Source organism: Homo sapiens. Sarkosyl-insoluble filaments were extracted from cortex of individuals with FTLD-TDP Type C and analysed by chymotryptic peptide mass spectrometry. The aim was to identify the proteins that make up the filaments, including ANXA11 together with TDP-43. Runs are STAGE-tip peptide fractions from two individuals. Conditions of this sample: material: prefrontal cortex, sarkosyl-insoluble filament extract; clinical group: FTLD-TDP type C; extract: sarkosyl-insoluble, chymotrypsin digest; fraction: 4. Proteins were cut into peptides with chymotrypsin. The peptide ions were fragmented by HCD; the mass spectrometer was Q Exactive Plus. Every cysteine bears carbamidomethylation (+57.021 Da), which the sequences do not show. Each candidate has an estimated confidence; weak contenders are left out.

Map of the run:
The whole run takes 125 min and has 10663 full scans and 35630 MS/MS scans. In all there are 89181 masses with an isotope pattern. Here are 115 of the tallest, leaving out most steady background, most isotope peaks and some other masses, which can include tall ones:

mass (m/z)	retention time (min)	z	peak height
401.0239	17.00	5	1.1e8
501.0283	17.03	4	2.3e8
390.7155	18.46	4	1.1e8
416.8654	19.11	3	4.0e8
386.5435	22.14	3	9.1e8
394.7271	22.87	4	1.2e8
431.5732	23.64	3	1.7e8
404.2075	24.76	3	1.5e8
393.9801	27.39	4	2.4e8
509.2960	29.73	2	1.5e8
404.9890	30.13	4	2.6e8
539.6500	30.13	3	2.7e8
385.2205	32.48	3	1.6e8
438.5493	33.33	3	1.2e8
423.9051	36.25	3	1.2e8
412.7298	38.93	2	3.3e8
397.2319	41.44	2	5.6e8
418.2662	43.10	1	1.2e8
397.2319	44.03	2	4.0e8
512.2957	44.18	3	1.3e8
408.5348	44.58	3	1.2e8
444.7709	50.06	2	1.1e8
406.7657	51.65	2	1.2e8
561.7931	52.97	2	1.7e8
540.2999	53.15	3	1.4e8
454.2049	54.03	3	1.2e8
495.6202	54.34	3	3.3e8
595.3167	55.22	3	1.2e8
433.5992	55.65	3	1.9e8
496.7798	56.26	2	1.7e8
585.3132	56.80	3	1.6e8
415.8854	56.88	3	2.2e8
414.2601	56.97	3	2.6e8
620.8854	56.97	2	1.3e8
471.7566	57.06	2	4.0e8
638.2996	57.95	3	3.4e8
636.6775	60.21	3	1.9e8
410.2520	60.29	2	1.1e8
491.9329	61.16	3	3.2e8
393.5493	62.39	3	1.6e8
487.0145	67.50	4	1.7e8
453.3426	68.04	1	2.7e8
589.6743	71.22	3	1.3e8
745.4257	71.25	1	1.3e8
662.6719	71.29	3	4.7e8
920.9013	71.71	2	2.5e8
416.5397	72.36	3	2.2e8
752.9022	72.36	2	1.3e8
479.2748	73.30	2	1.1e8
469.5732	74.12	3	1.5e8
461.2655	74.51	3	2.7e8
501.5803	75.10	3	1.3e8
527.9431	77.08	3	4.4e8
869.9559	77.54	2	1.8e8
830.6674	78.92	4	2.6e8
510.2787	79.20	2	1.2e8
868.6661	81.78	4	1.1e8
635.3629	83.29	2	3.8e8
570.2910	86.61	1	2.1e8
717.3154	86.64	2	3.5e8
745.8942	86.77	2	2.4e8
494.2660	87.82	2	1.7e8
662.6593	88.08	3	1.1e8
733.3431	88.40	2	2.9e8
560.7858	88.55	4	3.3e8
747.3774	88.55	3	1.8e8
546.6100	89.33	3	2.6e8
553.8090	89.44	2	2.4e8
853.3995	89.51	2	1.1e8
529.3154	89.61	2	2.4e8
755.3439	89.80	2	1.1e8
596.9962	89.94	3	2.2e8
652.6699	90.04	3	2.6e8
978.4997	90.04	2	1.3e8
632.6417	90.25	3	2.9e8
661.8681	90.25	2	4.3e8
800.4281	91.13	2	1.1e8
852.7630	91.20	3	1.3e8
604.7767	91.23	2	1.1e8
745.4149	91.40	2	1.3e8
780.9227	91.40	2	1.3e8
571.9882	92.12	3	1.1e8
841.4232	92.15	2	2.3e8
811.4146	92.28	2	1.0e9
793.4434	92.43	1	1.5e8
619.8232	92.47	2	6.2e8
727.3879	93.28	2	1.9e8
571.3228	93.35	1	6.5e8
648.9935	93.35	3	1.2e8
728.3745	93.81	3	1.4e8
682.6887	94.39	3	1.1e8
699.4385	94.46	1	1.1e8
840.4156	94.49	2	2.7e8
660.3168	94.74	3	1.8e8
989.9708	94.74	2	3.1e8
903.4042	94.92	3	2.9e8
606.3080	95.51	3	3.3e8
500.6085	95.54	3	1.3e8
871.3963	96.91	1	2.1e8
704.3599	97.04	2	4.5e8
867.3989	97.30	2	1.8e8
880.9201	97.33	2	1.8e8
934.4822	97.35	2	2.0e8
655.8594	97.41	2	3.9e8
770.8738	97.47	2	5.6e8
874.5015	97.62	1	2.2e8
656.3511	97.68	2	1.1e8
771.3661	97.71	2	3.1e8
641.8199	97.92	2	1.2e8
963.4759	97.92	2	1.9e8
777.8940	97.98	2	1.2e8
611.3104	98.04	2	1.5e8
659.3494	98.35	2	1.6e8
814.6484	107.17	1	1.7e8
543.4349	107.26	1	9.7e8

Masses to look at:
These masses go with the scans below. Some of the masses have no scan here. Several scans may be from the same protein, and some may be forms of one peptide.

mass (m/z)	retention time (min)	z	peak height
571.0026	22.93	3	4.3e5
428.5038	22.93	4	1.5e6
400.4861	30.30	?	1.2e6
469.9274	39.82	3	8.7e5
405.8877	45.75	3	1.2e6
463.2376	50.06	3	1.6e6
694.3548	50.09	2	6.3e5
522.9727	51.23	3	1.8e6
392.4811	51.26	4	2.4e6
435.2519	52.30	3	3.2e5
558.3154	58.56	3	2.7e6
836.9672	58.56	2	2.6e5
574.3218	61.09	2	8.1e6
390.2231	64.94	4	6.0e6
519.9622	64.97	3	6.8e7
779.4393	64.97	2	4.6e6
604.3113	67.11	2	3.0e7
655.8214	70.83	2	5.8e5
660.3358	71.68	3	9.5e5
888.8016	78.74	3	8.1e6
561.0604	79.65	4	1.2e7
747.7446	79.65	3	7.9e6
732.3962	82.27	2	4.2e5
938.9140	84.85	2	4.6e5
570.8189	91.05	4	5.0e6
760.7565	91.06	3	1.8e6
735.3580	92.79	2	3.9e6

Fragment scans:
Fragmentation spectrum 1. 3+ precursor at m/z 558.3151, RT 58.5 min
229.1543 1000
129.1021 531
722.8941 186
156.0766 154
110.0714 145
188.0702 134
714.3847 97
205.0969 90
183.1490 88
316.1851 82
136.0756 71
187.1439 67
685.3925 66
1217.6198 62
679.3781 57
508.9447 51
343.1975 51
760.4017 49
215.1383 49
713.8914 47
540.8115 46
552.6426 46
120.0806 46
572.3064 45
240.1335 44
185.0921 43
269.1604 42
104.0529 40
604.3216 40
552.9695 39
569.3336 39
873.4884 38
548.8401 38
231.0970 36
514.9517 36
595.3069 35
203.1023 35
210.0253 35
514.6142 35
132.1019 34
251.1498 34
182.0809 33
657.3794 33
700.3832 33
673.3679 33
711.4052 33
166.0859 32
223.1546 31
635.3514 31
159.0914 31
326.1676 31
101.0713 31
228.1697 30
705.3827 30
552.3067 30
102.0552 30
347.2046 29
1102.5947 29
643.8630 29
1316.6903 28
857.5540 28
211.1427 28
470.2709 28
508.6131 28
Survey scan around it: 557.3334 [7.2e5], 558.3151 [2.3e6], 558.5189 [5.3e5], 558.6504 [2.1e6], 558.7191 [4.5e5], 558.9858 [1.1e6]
Ranking: {"KVDTQIKDKVMASPL": "secure, 99%"}
Fragment assignments:
229.1543 y2
722.8941 b13 2+
714.3847 b13-NH3 2+
316.1851 y3
685.3925 b6
679.3781 b12 2+
343.1975 b3
713.8914 b13-H2O 2+
552.6426 precursor-NH3 3+
572.3064 b5
185.0921 SP internal
104.0529 M immonium
569.3336 b10-H2O 2+
132.1019 y1
635.3514 b11-NH3 2+
326.1676 b3-NH3
101.0713 Q immonium
228.1697 b2
552.3067 precursor-H2O 3+
643.8630 b11 2+
211.1427 b2-NH3

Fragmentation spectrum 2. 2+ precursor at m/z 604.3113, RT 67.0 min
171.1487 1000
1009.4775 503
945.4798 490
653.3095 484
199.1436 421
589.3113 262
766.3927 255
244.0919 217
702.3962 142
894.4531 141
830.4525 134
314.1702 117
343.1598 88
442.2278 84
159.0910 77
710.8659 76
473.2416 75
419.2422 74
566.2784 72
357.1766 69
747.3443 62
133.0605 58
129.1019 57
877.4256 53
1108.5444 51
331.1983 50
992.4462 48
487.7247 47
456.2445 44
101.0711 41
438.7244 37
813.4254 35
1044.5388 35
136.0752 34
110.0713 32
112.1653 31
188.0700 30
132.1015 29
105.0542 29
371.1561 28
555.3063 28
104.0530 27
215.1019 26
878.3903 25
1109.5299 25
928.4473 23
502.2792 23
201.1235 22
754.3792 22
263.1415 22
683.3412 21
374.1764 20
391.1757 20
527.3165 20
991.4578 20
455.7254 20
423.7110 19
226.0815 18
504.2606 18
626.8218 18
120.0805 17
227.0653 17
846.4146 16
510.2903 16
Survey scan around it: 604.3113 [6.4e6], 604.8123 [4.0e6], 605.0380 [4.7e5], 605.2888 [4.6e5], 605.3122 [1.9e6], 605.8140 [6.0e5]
Ranking: {"VVDQLSM(+15.99)RML": "secure, 99%"}
Fragment assignments:
171.1487 a2
1009.4775 y8
945.4798 b8
653.3095 y5
199.1436 b2
589.3113 y5-CH4SO
766.3927 y6
244.0919 DQ internal
702.3962 y6-CH4SO
894.4531 y7
830.4525 y7-CH4SO
314.1702 b3
343.1598 VDQ internal
442.2278 b4
473.2416 b8 2+
419.2422 y3
566.2784 y4
357.1766 DQL internal
877.4256 y7-NH3
1108.5444 y9
992.4462 y8-NH3
456.2445 VDQL internal
101.0711 Q immonium
438.7244 y7-H2O 2+
132.1015 y1
555.3063 b5
104.0530 M immonium
215.1019 VD internal
928.4473 b8-NH3
502.2792 y4-CH4SO
201.1235 LS internal
263.1415 y2
391.1757 SM(+15.99)R internal
527.3165 a5
991.4578 y8-H2O
504.2606 LSM(+15.99)R internal

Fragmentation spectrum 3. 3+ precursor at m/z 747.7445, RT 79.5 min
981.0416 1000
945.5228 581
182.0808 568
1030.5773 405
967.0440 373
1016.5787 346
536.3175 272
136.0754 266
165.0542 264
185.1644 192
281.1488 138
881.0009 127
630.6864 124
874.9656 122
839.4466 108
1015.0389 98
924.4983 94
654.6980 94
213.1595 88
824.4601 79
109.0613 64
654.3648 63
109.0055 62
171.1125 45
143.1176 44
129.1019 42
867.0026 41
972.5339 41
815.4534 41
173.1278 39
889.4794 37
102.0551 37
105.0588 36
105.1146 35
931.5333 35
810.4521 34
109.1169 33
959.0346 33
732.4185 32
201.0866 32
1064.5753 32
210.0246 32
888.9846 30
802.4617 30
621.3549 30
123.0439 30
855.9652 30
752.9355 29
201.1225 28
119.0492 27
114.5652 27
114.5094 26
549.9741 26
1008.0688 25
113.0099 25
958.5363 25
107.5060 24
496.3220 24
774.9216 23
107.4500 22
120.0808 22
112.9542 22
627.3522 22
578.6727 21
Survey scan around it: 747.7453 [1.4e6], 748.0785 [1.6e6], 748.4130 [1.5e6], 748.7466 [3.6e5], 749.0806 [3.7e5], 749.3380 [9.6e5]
Ranking: {"IVEDINKRREPLPSLEAVY": "secure, 99%"}
Fragment assignments:
981.0416 b17 2+
945.5228 b16 2+
182.0808 y1
1030.5773 b18 2+
136.0754 Y immonium
185.1644 a2
281.1488 y2
881.0009 b15 2+
1015.0389 y17 2+
213.1595 b2
824.4601 b14 2+
171.1125 AV internal
143.1176 AV-CO internal
972.5339 b17-NH3 2+
815.4534 b14-H2O 2+
173.1278 SL-CO internal
102.0551 E immonium
732.4185 b12 2+
201.0866 EA internal
1064.5753 y18 2+
201.1225 SL internal
627.3522 b10 2+

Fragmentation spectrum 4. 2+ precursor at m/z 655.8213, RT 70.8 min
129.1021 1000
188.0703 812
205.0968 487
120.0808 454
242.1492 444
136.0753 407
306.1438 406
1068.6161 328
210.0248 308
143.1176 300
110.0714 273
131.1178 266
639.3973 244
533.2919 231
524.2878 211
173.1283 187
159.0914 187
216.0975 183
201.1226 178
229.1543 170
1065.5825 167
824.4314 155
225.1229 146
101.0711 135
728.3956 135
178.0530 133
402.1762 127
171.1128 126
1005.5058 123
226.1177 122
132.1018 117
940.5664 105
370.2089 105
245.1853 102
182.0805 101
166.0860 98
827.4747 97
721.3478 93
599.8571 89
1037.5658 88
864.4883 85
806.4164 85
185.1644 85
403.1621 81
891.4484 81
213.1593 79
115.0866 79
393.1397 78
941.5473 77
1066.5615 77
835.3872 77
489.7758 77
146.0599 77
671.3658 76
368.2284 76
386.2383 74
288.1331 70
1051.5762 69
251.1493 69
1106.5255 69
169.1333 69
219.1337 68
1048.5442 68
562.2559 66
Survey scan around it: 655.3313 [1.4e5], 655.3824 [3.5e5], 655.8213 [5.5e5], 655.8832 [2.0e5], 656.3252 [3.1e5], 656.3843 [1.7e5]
Ranking: {"GIKSINDYNTW": "secure, 99%"}
Fragment assignments:
205.0968 y1
136.0753 Y immonium
306.1438 y2
143.1176 a2
159.0914 W immonium
728.3956 b7
402.1762 y3-H2O
171.1128 b2
1005.5058 b9
403.1621 y3-NH3
891.4484 b8
393.1397 NDY internal
368.2284 b4-H2O
386.2383 b4
288.1331 y2-H2O
562.2559 y9-NH3 2+
Further peaks fit a co-eluting peptide: LQQLRPQNSLL (2+, m/z 655.38): y1 132.1018, b2 242.1492, y2 245.1853, b3 370.2089, b5 639.3973, y7 827.4747, b9 1065.5825, y9 1068.6161

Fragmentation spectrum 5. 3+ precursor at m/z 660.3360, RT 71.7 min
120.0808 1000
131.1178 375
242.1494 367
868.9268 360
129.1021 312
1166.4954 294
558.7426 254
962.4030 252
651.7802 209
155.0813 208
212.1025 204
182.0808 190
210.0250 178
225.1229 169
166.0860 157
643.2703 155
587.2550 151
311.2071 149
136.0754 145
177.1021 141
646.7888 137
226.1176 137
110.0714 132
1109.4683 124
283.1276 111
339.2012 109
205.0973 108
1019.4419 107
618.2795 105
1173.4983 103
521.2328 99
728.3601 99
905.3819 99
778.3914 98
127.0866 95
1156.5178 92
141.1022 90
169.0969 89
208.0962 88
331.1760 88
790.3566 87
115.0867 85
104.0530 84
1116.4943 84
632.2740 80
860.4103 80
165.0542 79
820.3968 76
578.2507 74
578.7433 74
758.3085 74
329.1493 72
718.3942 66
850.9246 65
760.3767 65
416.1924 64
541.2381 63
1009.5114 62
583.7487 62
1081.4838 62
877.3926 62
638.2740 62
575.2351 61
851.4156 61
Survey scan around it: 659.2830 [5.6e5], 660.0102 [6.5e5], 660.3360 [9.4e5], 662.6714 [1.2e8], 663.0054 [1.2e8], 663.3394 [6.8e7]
Ranking: {"IQPAGILEHQYKESTTY with an M+1 precursor": "probable, 90%"}
Fragment assignments:
242.1494 b2
868.9268 y15 2+
182.0808 y1
225.1229 b2-NH3
311.2071 a3
136.0754 Y immonium
226.1176 PAG internal
110.0714 H immonium
283.1276 y2
339.2012 b3
1156.5178 y9
860.4103 y15-NH3 2+
820.3968 y14 2+

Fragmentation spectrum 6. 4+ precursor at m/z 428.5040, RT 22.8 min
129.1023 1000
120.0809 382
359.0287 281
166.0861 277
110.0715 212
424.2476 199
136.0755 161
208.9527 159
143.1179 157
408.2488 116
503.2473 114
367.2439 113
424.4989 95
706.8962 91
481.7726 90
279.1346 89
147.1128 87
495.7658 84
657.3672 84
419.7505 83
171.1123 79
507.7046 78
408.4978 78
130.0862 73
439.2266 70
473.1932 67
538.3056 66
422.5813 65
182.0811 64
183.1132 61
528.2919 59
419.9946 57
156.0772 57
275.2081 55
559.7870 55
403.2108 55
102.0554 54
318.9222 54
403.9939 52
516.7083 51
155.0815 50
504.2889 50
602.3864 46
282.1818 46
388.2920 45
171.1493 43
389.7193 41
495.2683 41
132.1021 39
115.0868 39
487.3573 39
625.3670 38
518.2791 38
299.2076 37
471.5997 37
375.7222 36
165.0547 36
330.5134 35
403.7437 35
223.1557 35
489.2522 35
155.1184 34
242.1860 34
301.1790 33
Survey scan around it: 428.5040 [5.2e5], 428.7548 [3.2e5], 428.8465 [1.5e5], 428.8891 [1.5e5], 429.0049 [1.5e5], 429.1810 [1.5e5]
Ranking: {"KAVVGEKIM(+15.99)HDVIKK": "secure, 98%"}
Fragment assignments:
129.1023 y1-H2O
110.0715 H immonium
424.2476 precursor-NH3 4+
424.4989 precursor-NH3 4+ M+1
706.8962 y12 2+
147.1128 y1
657.3672 y11 2+
130.0862 y1-NH3
183.1132 b2-NH3
275.2081 y2
102.0554 E immonium
602.3864 y5
282.1818 b3-NH3
388.2920 y3
487.3573 y4
625.3670 y11-CH4SO 2+
299.2076 b3
471.5997 y12 3+

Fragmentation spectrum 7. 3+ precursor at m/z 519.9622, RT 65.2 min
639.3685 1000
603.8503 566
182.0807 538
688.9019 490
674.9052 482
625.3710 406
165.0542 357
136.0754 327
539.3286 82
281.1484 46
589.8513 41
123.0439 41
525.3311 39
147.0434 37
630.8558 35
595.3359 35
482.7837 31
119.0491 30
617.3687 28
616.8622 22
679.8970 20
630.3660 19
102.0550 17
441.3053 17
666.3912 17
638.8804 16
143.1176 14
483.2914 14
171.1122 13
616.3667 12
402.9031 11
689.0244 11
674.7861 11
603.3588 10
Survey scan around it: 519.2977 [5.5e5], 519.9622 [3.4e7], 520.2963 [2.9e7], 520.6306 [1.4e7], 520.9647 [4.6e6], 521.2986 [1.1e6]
Against scan 3, the neutral mass is about 683.35 Da lighter. Recurring here: that scan's y1 and y2. Shifted by that mass, divided by the ion's charge: that scan's b14 2+ to 482.7837 (b8 2+ here), b15 2+ to 539.3286 (b9 2+ here), b16 2+ to 603.8503 (b10 2+ here), b17 2+ to 639.3685 (b11 2+ here), b18 2+ to 688.9019 (b12 2+ here).
Ranking: {"KRREPLPSLEAVY": "secure, 99%"}
Fragment assignments:
639.3685 b11 2+
603.8503 b10 2+
182.0807 y1
688.9019 b12 2+
136.0754 Y immonium
539.3286 b9 2+
281.1484 y2
630.8558 b11-NH3 2+
595.3359 b10-NH3 2+
482.7837 b8 2+
679.8970 b12-H2O 2+
630.3660 b11-H2O 2+
102.0550 E immonium
441.3053 b3
143.1176 AV-CO internal
171.1122 AV internal

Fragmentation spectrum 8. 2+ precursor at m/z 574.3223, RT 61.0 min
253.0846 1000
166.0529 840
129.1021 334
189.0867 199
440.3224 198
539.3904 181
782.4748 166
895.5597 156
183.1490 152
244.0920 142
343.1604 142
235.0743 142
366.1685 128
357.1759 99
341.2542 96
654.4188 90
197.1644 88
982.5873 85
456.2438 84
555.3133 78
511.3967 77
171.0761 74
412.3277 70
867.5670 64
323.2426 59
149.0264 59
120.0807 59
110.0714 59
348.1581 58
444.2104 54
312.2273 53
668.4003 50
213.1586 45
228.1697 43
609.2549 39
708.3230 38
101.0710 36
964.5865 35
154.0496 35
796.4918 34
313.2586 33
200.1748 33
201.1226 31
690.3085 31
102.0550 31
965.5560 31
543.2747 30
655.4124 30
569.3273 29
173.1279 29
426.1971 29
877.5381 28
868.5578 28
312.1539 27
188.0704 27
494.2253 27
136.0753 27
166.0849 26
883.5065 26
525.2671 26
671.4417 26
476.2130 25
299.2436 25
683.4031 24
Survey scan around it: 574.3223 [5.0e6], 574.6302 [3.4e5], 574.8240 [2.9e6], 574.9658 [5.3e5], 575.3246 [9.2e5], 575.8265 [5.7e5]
Ranking: {"KVLVVDQLSM(+15.99)": "secure, 99%"}
Fragment assignments:
253.0846 y2
166.0529 y1
189.0867 y2-CH4SO
440.3224 b4
539.3904 b5
782.4748 b7
895.5597 b8
244.0920 DQ internal
343.1604 VDQ internal
235.0743 y2-H2O
366.1685 y3
357.1759 DQL internal
341.2542 b3
654.4188 b6
982.5873 b9
456.2438 VDQL internal
511.3967 a5
412.3277 a4
867.5670 a8
323.2426 b3-H2O
348.1581 y3-H2O
444.2104 DQLS internal
312.2273 VLV internal
213.1586 VL internal
228.1697 b2
609.2549 y5
708.3230 y6
101.0710 Q immonium
964.5865 b9-H2O
313.2586 a3
200.1748 a2
201.1226 LS internal
690.3085 y6-H2O
102.0550 y1-CH4SO
965.5560 b9-NH3
173.1279 LS-CO internal
494.2253 y4
476.2130 y4-H2O

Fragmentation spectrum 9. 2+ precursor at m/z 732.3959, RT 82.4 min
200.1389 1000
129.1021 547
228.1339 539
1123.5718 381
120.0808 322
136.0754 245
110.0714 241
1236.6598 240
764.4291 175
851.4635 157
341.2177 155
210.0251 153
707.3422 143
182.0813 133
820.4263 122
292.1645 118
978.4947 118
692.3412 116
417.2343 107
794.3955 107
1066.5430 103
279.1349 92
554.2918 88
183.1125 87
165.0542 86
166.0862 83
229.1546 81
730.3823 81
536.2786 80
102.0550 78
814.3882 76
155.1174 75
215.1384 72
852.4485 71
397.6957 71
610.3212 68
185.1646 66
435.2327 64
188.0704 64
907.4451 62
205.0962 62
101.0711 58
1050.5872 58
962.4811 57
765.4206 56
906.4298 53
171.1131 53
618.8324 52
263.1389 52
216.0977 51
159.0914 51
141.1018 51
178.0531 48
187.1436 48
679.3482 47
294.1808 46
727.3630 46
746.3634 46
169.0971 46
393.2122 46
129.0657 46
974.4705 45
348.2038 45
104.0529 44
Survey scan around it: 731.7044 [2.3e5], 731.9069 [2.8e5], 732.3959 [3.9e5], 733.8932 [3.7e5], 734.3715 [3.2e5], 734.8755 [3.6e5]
Ranking: {"NILGSQSPLHPSTL": "secure, 99%"}
Fragment assignments:
200.1389 a2
228.1339 b2
1123.5718 y11
110.0714 H immonium
1236.6598 y12
764.4291 y7
851.4635 y8
341.2177 b3
417.2343 y4
1066.5430 y10
554.2918 y5
536.2786 y5-H2O
215.1384 y2-H2O
610.3212 y12-NH3 2+
435.2327 SPLH internal
101.0711 Q immonium
171.1131 LG internal
618.8324 y12 2+
216.0977 SQ internal
348.2038 PLH internal

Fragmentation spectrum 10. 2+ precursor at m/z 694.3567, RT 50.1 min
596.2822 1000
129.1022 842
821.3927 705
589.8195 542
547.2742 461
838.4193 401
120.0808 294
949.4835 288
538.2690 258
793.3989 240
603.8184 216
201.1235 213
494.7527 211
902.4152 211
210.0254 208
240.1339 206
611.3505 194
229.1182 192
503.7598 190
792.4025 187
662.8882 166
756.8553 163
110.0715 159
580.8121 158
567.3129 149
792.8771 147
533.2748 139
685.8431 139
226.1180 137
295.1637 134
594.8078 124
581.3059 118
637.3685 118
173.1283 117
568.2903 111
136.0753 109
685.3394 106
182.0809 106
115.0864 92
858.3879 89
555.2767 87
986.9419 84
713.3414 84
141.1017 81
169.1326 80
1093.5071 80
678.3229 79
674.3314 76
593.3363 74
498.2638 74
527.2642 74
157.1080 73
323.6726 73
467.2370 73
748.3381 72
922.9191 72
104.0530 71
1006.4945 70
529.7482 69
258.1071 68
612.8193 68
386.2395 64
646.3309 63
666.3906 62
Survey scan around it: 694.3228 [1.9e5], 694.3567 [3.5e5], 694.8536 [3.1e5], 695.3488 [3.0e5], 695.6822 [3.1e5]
Ranking: {"RFYEPQKGSIY": "probable, 90%"}
Fragment assignments:
596.2822 b4
821.3927 b6
547.2742 b9 2+
120.0808 F immonium
949.4835 b7
538.2690 b9-H2O 2+
793.3989 a6
603.8184 b10 2+
201.1235 SI internal
494.7527 b8-H2O 2+
611.3505 PQKGSI internal
503.7598 b8 2+
567.3129 y5
685.8431 precursor-NH3 2+
226.1180 PQ internal
295.1637 y2
594.8078 b10-H2O 2+
173.1283 SI-CO internal
568.2903 a4
136.0753 Y immonium
685.3394 precursor-H2O 2+
182.0809 y1
498.2638 PQKGS internal
467.2370 b3
1006.4945 b8
386.2395 KGSI internal

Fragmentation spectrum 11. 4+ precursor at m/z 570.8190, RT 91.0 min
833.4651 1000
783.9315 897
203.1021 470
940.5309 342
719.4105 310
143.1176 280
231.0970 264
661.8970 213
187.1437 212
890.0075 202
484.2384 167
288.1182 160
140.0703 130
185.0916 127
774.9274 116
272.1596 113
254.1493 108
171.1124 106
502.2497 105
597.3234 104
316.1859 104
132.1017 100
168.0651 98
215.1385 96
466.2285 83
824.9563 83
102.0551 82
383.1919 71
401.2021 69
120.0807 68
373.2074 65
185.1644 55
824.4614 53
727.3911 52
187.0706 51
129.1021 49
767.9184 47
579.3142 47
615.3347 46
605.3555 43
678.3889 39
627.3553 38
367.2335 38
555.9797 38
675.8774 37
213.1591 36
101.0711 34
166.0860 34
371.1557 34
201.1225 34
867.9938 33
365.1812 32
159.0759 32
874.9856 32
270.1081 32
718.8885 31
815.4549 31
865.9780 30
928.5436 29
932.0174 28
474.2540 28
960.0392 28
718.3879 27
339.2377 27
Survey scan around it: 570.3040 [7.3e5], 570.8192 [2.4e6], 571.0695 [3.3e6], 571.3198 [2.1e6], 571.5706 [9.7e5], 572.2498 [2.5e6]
Ranking: {"TEGITIVEDINKRREPLPSL": "secure, 99%"}
Fragment assignments:
833.4651 y14 2+
783.9315 y13 2+
203.1021 a2
940.5309 y16 2+
719.4105 y12 2+
143.1176 GI-CO internal
231.0970 b2
661.8970 y11 2+
187.1437 IT-CO internal
890.0075 y15 2+
484.2384 b5-H2O
288.1182 b3
185.0916 PS internal
774.9274 y13-H2O 2+
272.1596 GIT internal
254.1493 GIT-H2O internal
171.1124 GI internal
502.2497 b5
597.3234 b6-H2O
316.1859 y3
132.1017 y1
215.1385 IT internal
824.9563 y14-NH3 2+
102.0551 E immonium
383.1919 b4-H2O
401.2021 b4
373.2074 a4
185.1644 IV-CO internal
824.4614 y14-H2O 2+
187.0706 EG internal
615.3347 b6
605.3555 y10 2+
627.3553 y16 3+
555.9797 y14 3+
213.1591 IV internal
201.1225 y2-H2O
159.0759 EG-CO internal
270.1081 b3-H2O
932.0174 y16-NH3 2+
474.2540 a5

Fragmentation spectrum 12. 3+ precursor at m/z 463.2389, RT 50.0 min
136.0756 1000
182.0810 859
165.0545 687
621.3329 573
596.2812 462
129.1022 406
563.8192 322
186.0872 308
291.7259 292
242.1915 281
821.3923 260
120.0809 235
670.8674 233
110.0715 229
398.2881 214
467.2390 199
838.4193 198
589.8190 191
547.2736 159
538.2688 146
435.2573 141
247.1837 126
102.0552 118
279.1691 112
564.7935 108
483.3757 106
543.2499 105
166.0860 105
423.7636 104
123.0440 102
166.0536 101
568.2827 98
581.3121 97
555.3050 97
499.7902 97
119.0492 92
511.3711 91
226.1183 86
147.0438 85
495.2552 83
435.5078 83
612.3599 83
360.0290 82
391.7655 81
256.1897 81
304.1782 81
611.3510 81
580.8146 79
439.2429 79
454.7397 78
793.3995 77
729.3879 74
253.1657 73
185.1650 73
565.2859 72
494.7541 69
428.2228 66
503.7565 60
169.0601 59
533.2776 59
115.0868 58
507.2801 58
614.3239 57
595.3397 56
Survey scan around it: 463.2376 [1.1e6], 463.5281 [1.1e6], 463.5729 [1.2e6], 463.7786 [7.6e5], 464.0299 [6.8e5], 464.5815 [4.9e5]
The same neutral mass as scan 10, at another charge and at about the same time. The peaks in common include scan 10's b3, b4, b6, b8 2+, b9 2+ and y1.
Ranking: {"RFYEPQKGSIY": "secure, 99%"}
Fragment assignments:
136.0756 Y immonium
182.0810 y1
596.2812 b4
821.3923 b6
120.0809 F immonium
467.2390 b3
547.2736 b9 2+
538.2688 b9-H2O 2+
102.0552 E immonium
568.2827 a4
495.2552 b8-H2O 2+ M+1
304.1782 b2
611.3510 PQKGSI internal
439.2429 a3
793.3995 a6
494.7541 b8-H2O 2+
503.7565 b8 2+

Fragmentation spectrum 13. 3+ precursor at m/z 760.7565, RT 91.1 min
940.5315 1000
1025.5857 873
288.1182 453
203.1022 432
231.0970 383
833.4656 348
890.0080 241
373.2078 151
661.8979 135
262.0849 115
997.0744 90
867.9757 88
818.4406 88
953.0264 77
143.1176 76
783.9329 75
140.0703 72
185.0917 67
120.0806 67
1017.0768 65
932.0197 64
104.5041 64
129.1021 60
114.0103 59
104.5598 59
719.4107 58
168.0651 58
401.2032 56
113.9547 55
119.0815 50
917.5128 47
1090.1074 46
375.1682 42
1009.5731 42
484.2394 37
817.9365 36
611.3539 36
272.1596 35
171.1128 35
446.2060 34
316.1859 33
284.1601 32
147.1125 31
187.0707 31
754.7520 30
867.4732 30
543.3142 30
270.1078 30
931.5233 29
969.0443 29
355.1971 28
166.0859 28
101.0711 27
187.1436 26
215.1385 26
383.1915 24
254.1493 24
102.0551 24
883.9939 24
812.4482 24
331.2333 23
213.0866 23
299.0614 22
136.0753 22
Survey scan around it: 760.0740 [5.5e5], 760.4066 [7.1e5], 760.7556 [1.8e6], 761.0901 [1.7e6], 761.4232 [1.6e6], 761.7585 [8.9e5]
Same neutral mass as scan 11, at another charge and at about the same time. The peaks in common include scan 11's b4, y3, y11 2+, y12 2+, y13 2+, y14 2+, y15 2+ and y16 2+.
Ranking: {"TEGITIVEDINKRREPLPSL": "secure, 99%"}
Fragment assignments:
940.5315 y16 2+
1025.5857 y18 2+
288.1182 b3
203.1022 a2
231.0970 b2
833.4656 y14 2+
890.0080 y15 2+
373.2078 a4
661.8979 y11 2+
997.0744 y17 2+
143.1176 GI-CO internal
783.9329 y13 2+
185.0917 PS internal
1017.0768 y18-NH3 2+
932.0197 y16-NH3 2+
719.4107 y12 2+
401.2032 b4
1090.1074 y19 2+
484.2394 b5-H2O
272.1596 GIT internal
171.1128 GI internal
316.1859 y3
187.0707 EG internal
754.7520 precursor-H2O 3+
270.1078 b3-H2O
931.5233 y16-H2O 2+
187.1436 IT-CO internal
215.1385 IT internal
383.1915 b4-H2O
254.1493 GIT-H2O internal
102.0551 E immonium
213.0866 b2-H2O

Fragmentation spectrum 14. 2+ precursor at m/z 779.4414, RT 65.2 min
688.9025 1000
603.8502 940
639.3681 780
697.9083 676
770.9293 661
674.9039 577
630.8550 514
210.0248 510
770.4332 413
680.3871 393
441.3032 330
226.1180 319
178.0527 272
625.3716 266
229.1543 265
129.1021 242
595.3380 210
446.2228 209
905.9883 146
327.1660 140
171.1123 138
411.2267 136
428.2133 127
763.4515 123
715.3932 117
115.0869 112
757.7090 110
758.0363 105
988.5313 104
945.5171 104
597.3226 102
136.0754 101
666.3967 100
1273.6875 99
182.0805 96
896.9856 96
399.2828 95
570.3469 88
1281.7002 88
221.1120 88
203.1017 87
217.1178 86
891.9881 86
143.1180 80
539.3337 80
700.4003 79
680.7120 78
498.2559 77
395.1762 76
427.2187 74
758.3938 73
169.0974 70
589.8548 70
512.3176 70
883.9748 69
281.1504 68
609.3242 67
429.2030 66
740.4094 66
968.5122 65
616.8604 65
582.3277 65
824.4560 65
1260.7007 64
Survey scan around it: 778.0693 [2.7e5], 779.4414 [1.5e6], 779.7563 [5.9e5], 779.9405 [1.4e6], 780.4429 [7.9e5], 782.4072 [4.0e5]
The same neutral mass as scan 7, in a different charge state and at about the same time. Shared peaks include that scan's b3, b9 2+, b10 2+, b11 2+, b12 2+, y1 and y2.
Ranking: {"KRREPLPSLEAVY": "secure, 99%"}
Fragment assignments:
688.9025 b12 2+
603.8502 b10 2+
639.3681 b11 2+
770.9293 precursor-NH3 2+
630.8550 b11-NH3 2+
770.4332 precursor-H2O 2+
680.3871 b12-NH3 2+
441.3032 b3
595.3380 b10-NH3 2+
171.1123 AV internal
763.4515 b6-NH3
715.3932 y12 2+
988.5313 y9
597.3226 PSLEAV internal
136.0754 Y immonium
1273.6875 y11
182.0805 y1
570.3469 b4
143.1180 AV-CO internal
539.3337 b9 2+
498.2559 PSLEA internal
427.2187 PSLE internal
281.1504 y2
1260.7007 b11-NH3

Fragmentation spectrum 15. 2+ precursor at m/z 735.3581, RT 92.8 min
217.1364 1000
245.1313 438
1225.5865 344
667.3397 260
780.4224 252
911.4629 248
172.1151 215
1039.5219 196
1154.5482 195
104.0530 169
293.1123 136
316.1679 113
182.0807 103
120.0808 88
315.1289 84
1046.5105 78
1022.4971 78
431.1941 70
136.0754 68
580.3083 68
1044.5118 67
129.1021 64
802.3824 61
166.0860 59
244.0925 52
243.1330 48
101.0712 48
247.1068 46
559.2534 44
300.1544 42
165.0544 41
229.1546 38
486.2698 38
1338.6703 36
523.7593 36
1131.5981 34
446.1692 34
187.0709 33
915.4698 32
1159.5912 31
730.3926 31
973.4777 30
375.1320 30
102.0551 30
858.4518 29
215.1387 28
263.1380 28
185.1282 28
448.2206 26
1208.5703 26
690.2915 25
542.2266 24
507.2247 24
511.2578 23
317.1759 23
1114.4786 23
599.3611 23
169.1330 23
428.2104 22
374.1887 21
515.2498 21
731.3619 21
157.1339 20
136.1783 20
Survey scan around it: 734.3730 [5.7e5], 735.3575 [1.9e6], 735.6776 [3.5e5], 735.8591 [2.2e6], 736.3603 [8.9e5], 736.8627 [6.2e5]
Ranking: {"MLADQMISRIEY": "secure, 99%"}
Fragment assignments:
217.1364 a2
245.1313 b2
1225.5865 y10
667.3397 y5
780.4224 y6
911.4629 y7
1039.5219 y8
1154.5482 y9
104.0530 M immonium
293.1123 y2-H2O
316.1679 b3
182.0807 y1
315.1289 ADQ internal
1046.5105 b9
1022.4971 y8-NH3
431.1941 b4
136.0754 Y immonium
580.3083 y4
244.0925 DQ internal
243.1330 IE internal
101.0712 Q immonium
559.2534 b5
300.1544 LAD internal
486.2698 SRIE internal
1338.6703 y11
523.7593 b9 2+
1131.5981 a10
446.1692 ADQM internal
187.0709 AD internal
1159.5912 b10
375.1320 DQM internal
102.0551 E immonium
215.1387 IE-CO internal
185.1282 LA internal
690.2915 b6
542.2266 b5-NH3
511.2578 y8-H2O 2+
428.2104 LADQ internal
515.2498 b9-NH3 2+
157.1339 LA-CO internal

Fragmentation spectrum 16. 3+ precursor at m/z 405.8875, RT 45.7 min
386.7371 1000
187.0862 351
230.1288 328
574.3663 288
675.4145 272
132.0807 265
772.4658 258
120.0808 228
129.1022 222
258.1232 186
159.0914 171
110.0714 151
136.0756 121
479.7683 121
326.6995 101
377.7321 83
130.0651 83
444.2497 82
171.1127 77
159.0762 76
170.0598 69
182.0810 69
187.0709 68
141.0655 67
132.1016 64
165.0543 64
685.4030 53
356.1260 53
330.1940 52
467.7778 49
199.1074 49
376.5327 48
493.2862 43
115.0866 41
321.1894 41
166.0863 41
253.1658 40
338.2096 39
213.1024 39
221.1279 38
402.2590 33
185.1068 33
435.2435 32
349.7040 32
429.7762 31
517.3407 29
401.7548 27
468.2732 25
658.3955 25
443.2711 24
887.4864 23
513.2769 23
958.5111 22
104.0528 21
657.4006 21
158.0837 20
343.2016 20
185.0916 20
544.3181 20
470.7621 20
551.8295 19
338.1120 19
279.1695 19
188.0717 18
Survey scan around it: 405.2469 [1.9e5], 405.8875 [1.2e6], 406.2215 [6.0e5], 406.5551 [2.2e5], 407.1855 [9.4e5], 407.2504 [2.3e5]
Ranking: {"AWADPTGTRKL": "secure, 99%"}
Fragment assignments:
386.7371 y7 2+
230.1288 a2
574.3663 y5
675.4145 y6
772.4658 y7
258.1232 b2
159.0914 W immonium
479.7683 y9 2+
377.7321 y7-H2O 2+
444.2497 y8 2+
171.1127 PT-CO internal
159.0762 TG internal
187.0709 AD internal
141.0655 TG-H2O internal
132.1016 y1
199.1074 PT internal
338.2096 y6 2+
435.2435 y8-H2O 2+
517.3407 y4
443.2711 GTRK internal
887.4864 y8
513.2769 PTGTR internal
657.4006 y6-H2O
470.7621 y9-H2O 2+

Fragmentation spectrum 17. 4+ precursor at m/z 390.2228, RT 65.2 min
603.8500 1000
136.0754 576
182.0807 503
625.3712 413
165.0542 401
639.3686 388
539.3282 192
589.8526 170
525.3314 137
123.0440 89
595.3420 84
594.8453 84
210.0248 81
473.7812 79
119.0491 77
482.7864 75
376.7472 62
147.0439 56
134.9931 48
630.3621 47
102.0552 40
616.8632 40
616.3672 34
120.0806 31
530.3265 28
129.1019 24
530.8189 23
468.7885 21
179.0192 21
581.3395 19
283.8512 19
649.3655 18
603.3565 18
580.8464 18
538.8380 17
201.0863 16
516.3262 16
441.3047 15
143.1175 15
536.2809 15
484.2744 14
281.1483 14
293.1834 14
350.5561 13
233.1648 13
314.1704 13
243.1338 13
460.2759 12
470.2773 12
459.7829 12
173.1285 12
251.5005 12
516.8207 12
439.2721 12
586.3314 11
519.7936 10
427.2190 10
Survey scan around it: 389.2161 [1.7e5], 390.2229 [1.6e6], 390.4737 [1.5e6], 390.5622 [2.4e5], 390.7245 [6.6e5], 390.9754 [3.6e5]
Same neutral mass as scan 7, in a different charge state and at about the same time. The peaks in common include scan 7's b3, b8 2+, b9 2+, b10 2+, b11 2+, y1 and y2.
Ranking: {"KRREPLPSLEAVY": "secure, 99%"}
Fragment assignments:
603.8500 b10 2+
136.0754 Y immonium
182.0807 y1
639.3686 b11 2+
539.3282 b9 2+
595.3420 b10-NH3 2+
594.8453 b10-H2O 2+
473.7812 b8-H2O 2+
482.7864 b8 2+
630.3621 b11-H2O 2+
102.0552 E immonium
530.3265 b9-H2O 2+
530.8189 b9-NH3 2+
201.0863 EA internal
441.3047 b3
281.1483 y2
293.1834 b7 3+
314.1704 LEA internal
243.1338 LE internal
439.2721 b7 2+
427.2190 PSLE internal

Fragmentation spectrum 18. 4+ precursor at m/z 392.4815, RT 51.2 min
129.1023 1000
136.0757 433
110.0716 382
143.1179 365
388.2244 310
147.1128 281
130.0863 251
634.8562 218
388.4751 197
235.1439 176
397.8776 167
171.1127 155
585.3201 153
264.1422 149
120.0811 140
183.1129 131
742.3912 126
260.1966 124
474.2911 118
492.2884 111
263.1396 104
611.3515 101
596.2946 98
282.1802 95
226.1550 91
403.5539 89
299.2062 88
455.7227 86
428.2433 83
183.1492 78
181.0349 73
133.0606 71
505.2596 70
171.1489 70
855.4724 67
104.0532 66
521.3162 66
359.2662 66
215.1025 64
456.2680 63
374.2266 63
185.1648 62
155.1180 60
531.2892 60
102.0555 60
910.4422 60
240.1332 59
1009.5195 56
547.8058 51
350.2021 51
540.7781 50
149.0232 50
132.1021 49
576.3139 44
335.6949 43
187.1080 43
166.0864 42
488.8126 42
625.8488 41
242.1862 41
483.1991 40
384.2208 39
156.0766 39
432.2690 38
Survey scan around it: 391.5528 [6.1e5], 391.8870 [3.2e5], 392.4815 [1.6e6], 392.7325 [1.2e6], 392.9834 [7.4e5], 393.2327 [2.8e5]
Against scan 6, this peptide measures about 144.09 Da lighter. The peaks in common include that scan's b3 and y1. Shifted by that mass, divided by the ion's charge: that scan's y11 2+ to 585.3201 (y10 2+ here), y12 2+ to 634.8562 (y11 2+ here).
Ranking: {"KAVVGEKIMHDVIK": "secure, 99%"}
Fragment assignments:
129.1023 y1-H2O
110.0716 H immonium
388.2244 precursor-NH3 4+
147.1128 y1
130.0863 y1-NH3
634.8562 y11 2+
388.4751 precursor-NH3 4+ M+1
585.3201 y10 2+
183.1129 b2-NH3
742.3912 y6
260.1966 y2
474.2911 y4
492.2884 y8 2+
611.3515 y5
282.1802 b3-NH3
403.5539 b11 3+
299.2062 b3
428.2433 y7 2+
855.4724 y7
104.0532 M immonium
359.2662 y3
102.0555 E immonium
547.8058 y9-H2O 2+
576.3139 y10-H2O 2+
625.8488 y11-H2O 2+
242.1862 y2-H2O
483.1991 MHDV internal

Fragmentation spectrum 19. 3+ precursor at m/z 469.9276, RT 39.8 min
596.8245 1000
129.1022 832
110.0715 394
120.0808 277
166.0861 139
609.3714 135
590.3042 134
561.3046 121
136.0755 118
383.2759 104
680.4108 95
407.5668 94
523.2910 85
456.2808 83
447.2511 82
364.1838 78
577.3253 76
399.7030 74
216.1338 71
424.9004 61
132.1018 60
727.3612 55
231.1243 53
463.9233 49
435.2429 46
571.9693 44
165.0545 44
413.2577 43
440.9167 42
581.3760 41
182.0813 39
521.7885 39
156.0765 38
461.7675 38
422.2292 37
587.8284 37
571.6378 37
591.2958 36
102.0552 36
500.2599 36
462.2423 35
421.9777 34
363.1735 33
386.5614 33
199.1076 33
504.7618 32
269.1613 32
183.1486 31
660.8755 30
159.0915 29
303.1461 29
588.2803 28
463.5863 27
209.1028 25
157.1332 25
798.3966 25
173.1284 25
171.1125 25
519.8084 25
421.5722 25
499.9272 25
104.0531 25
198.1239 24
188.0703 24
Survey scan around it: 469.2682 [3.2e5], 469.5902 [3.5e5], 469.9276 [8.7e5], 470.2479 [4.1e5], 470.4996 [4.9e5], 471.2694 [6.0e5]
Ranking: {"SKAIDRGTRGISF": "secure, 99%"}
Fragment assignments:
596.8245 y11 2+
120.0808 F immonium
166.0861 y1
561.3046 y10 2+
447.2511 y8 2+
216.1338 b2
463.9233 precursor-H2O 3+
440.9167 y12 3+
521.7885 b10 2+
199.1076 b2-NH3
504.7618 y9 2+
269.1613 b3-H2O
660.8755 y12 2+
198.1239 b2-H2O

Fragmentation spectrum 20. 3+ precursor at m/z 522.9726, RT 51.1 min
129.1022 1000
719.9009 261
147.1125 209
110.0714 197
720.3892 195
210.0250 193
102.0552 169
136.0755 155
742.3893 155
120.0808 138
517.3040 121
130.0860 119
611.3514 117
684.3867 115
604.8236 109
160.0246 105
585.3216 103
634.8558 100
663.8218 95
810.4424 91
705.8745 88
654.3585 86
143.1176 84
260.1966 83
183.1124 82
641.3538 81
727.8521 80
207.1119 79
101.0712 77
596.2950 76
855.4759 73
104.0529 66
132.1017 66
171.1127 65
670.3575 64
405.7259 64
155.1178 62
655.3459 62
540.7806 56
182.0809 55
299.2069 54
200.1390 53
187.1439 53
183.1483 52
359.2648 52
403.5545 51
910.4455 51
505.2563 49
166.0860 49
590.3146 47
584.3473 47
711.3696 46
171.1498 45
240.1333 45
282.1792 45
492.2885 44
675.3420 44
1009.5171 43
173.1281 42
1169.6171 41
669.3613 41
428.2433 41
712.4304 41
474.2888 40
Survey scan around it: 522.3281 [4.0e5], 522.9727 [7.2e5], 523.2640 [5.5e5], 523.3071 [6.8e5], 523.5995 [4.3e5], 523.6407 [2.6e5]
The same neutral mass as scan 18, at another charge and at about the same time. Recurring here: that scan's y4, y5, y6, y7, y7 2+, y8 2+, y10 2+ and y11 2+.
Ranking: {"KAVVGEKIMHDVIK": "secure, 99%"}
Fragment assignments:
129.1022 y1-H2O
719.9009 y13 2+
147.1125 y1
110.0714 H immonium
102.0552 E immonium
742.3893 y6
517.3040 precursor-NH3 3+
130.0860 y1-NH3
611.3514 y5
684.3867 y12 2+
604.8236 b11 2+
585.3216 y10 2+
634.8558 y11 2+
654.3585 b12 2+
260.1966 y2
183.1124 b2-NH3
855.4759 y7
104.0529 M immonium
299.2069 b3
200.1390 b2
359.2648 y3
584.3473 b6
282.1792 b3-NH3
492.2885 y8 2+
1169.6171 y10
428.2433 y7 2+
712.4304 b7
474.2888 y4

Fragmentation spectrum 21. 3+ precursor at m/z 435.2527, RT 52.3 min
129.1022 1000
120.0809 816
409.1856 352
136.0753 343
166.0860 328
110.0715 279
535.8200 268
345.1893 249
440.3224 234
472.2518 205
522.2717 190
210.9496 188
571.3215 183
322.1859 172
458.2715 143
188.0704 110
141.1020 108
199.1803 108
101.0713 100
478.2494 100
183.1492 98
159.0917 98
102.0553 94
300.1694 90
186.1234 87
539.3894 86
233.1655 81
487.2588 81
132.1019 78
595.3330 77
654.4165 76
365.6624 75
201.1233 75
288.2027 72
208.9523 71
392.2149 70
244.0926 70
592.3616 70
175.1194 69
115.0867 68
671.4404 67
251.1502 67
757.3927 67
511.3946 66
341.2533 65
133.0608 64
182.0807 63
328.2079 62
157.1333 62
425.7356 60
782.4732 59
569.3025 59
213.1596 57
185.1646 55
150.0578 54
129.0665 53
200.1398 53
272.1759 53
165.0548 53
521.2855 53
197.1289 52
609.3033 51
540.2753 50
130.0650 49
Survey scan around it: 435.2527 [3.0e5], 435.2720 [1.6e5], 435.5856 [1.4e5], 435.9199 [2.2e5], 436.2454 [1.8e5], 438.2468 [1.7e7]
Compared with scan 8, the neutral mass is about 156.11 Da heavier. Shared peaks include scan 8's b3, b4, b5, b6 and b7. Shifted by that mass: that scan's y2 to 409.1856 (y3 here), y3 to 522.2717 (y4 here).
Ranking: {"KVLVVDQLSM(+15.99)R": "probable, 90%"}
Fragment assignments:
409.1856 y3
345.1893 y3-CH4SO
440.3224 b4
522.2717 y4
458.2715 y4-CH4SO
101.0713 Q immonium
539.3894 b5
654.4165 b6
175.1194 y1
511.3946 a5
341.2533 b3
782.4732 b7

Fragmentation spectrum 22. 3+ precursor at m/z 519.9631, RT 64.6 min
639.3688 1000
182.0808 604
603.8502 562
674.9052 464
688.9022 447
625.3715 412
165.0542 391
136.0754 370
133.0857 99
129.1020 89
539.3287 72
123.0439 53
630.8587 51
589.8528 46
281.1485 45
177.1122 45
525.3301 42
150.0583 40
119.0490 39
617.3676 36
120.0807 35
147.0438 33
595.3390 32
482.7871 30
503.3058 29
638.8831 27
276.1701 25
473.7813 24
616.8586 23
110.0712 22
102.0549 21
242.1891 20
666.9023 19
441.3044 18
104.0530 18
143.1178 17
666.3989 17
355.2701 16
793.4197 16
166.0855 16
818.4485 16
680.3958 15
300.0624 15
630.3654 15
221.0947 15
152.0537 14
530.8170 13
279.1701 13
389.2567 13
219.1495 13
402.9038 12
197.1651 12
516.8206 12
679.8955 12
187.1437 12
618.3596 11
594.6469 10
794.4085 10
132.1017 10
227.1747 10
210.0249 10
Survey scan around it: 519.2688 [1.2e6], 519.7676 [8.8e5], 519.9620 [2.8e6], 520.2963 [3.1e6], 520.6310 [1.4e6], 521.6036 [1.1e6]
The same neutral mass as scan 14, at another charge. The peaks in common include that scan's b3, b9 2+, b10 2+, b11 2+, b12 2+, y1 and y2.
Ranking: {"KRREPLPSLEAVY": "secure, 99%"}
Fragment assignments:
639.3688 b11 2+
182.0808 y1
603.8502 b10 2+
688.9022 b12 2+
136.0754 Y immonium
539.3287 b9 2+
630.8587 b11-NH3 2+
281.1485 y2
595.3390 b10-NH3 2+
482.7871 b8 2+
473.7813 b8-H2O 2+
102.0549 E immonium
441.3044 b3
680.3958 b12-NH3 2+
630.3654 b11-H2O 2+
530.8170 b9-NH3 2+
679.8955 b12-H2O 2+

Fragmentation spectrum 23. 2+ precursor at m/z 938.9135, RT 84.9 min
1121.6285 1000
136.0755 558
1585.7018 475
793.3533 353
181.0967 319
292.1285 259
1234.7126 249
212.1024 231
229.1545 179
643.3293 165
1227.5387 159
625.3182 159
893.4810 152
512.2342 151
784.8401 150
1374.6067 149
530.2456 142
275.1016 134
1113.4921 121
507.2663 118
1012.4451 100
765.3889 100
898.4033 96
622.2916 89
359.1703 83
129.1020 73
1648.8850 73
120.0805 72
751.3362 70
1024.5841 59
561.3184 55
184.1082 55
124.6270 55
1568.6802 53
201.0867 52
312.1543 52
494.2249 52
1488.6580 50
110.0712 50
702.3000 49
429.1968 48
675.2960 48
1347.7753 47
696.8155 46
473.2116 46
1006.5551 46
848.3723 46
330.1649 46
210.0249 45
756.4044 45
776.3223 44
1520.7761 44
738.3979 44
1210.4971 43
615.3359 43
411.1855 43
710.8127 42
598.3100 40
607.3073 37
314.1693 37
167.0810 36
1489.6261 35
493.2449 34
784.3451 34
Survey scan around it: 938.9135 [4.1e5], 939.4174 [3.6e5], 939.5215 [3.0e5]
Ranking: {"YQPNFNTNFEDRNAF": "secure, 99%"}
Fragment assignments:
136.0755 Y immonium
1585.7018 y13
793.3533 y13 2+
292.1285 b2
212.1024 PN internal
1227.5387 y10
784.8401 y13-NH3 2+
1374.6067 y11
275.1016 b2-NH3
1113.4921 y9
507.2663 y4
1012.4451 y8
898.4033 y7
622.2916 y5
359.1703 PNF internal
120.0805 F immonium
751.3362 y6
184.1082 PN-CO internal
1568.6802 y13-NH3
1488.6580 y12
473.2116 PNFN internal
784.3451 y13-H2O 2+

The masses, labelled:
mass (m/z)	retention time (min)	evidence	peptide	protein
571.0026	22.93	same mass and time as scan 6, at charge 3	KAVVGEKIM(+15.99)HDVIKK	STXBP1
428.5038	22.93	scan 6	KAVVGEKIM(+15.99)HDVIKK	STXBP1
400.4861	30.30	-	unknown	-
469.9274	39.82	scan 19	SKAIDRGTRGISF	ABCB7
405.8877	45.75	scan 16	AWADPTGTRKL	VPS13C
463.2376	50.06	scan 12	RFYEPQKGSIY	ABCB7
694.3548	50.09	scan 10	RFYEPQKGSIY	ABCB7
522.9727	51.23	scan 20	KAVVGEKIMHDVIK	STXBP1
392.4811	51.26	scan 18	KAVVGEKIMHDVIK	STXBP1
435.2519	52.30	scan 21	KVLVVDQLSM(+15.99)R	STXBP1
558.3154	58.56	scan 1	KVDTQIKDKVMASPL	ABCB7
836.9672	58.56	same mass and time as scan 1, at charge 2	KVDTQIKDKVMASPL	ABCB7
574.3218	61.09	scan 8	KVLVVDQLSM(+15.99)	STXBP1
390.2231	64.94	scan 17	KRREPLPSLEAVY	STXBP1
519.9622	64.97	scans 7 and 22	KRREPLPSLEAVY	STXBP1
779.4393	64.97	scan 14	KRREPLPSLEAVY	STXBP1
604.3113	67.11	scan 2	VVDQLSM(+15.99)RML	STXBP1
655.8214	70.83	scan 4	GIKSINDYNTW	VPS13C
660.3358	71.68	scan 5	IQPAGILEHQYKESTTY with an M+1 precursor	VPS13C
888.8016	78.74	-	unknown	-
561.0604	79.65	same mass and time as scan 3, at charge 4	IVEDINKRREPLPSLEAVY	STXBP1
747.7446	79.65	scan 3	IVEDINKRREPLPSLEAVY	STXBP1
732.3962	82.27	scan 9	NILGSQSPLHPSTL	GRB10
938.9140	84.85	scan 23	YQPNFNTNFEDRNAF	CYFIP1
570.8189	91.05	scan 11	TEGITIVEDINKRREPLPSL	STXBP1
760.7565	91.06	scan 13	TEGITIVEDINKRREPLPSL	STXBP1
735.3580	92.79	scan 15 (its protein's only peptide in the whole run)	MLADQMISRIEY	CSNK1A1L (or a close relative) (rests on one peptide)

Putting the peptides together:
- Scans 1, 10, 12 and 19: 3 peptides of Iron-sulfur clusters transporter ABCB7, mitochondrial (ABCB7, O75027). These scans cover residues 250-262, 449-463 and 520-530 of its 752 residues.
- Scans 2, 3, 6, 7, 8, 11, 13, 14, 17, 18, 20, 21 and 22: 8 peptides of Syntaxin-binding protein 1 (STXBP1, P61764). These scans cover residues 7-21, 29-41 and 52-75 of its 594 residues.
- Scans 4, 5 and 16: 3 peptides of Intermembrane lipid transfer protein VPS13C (VPS13C, Q709C8). These scans cover residues 2240-2250, 2592-2608 and 3010-3020 of its 3753 residues.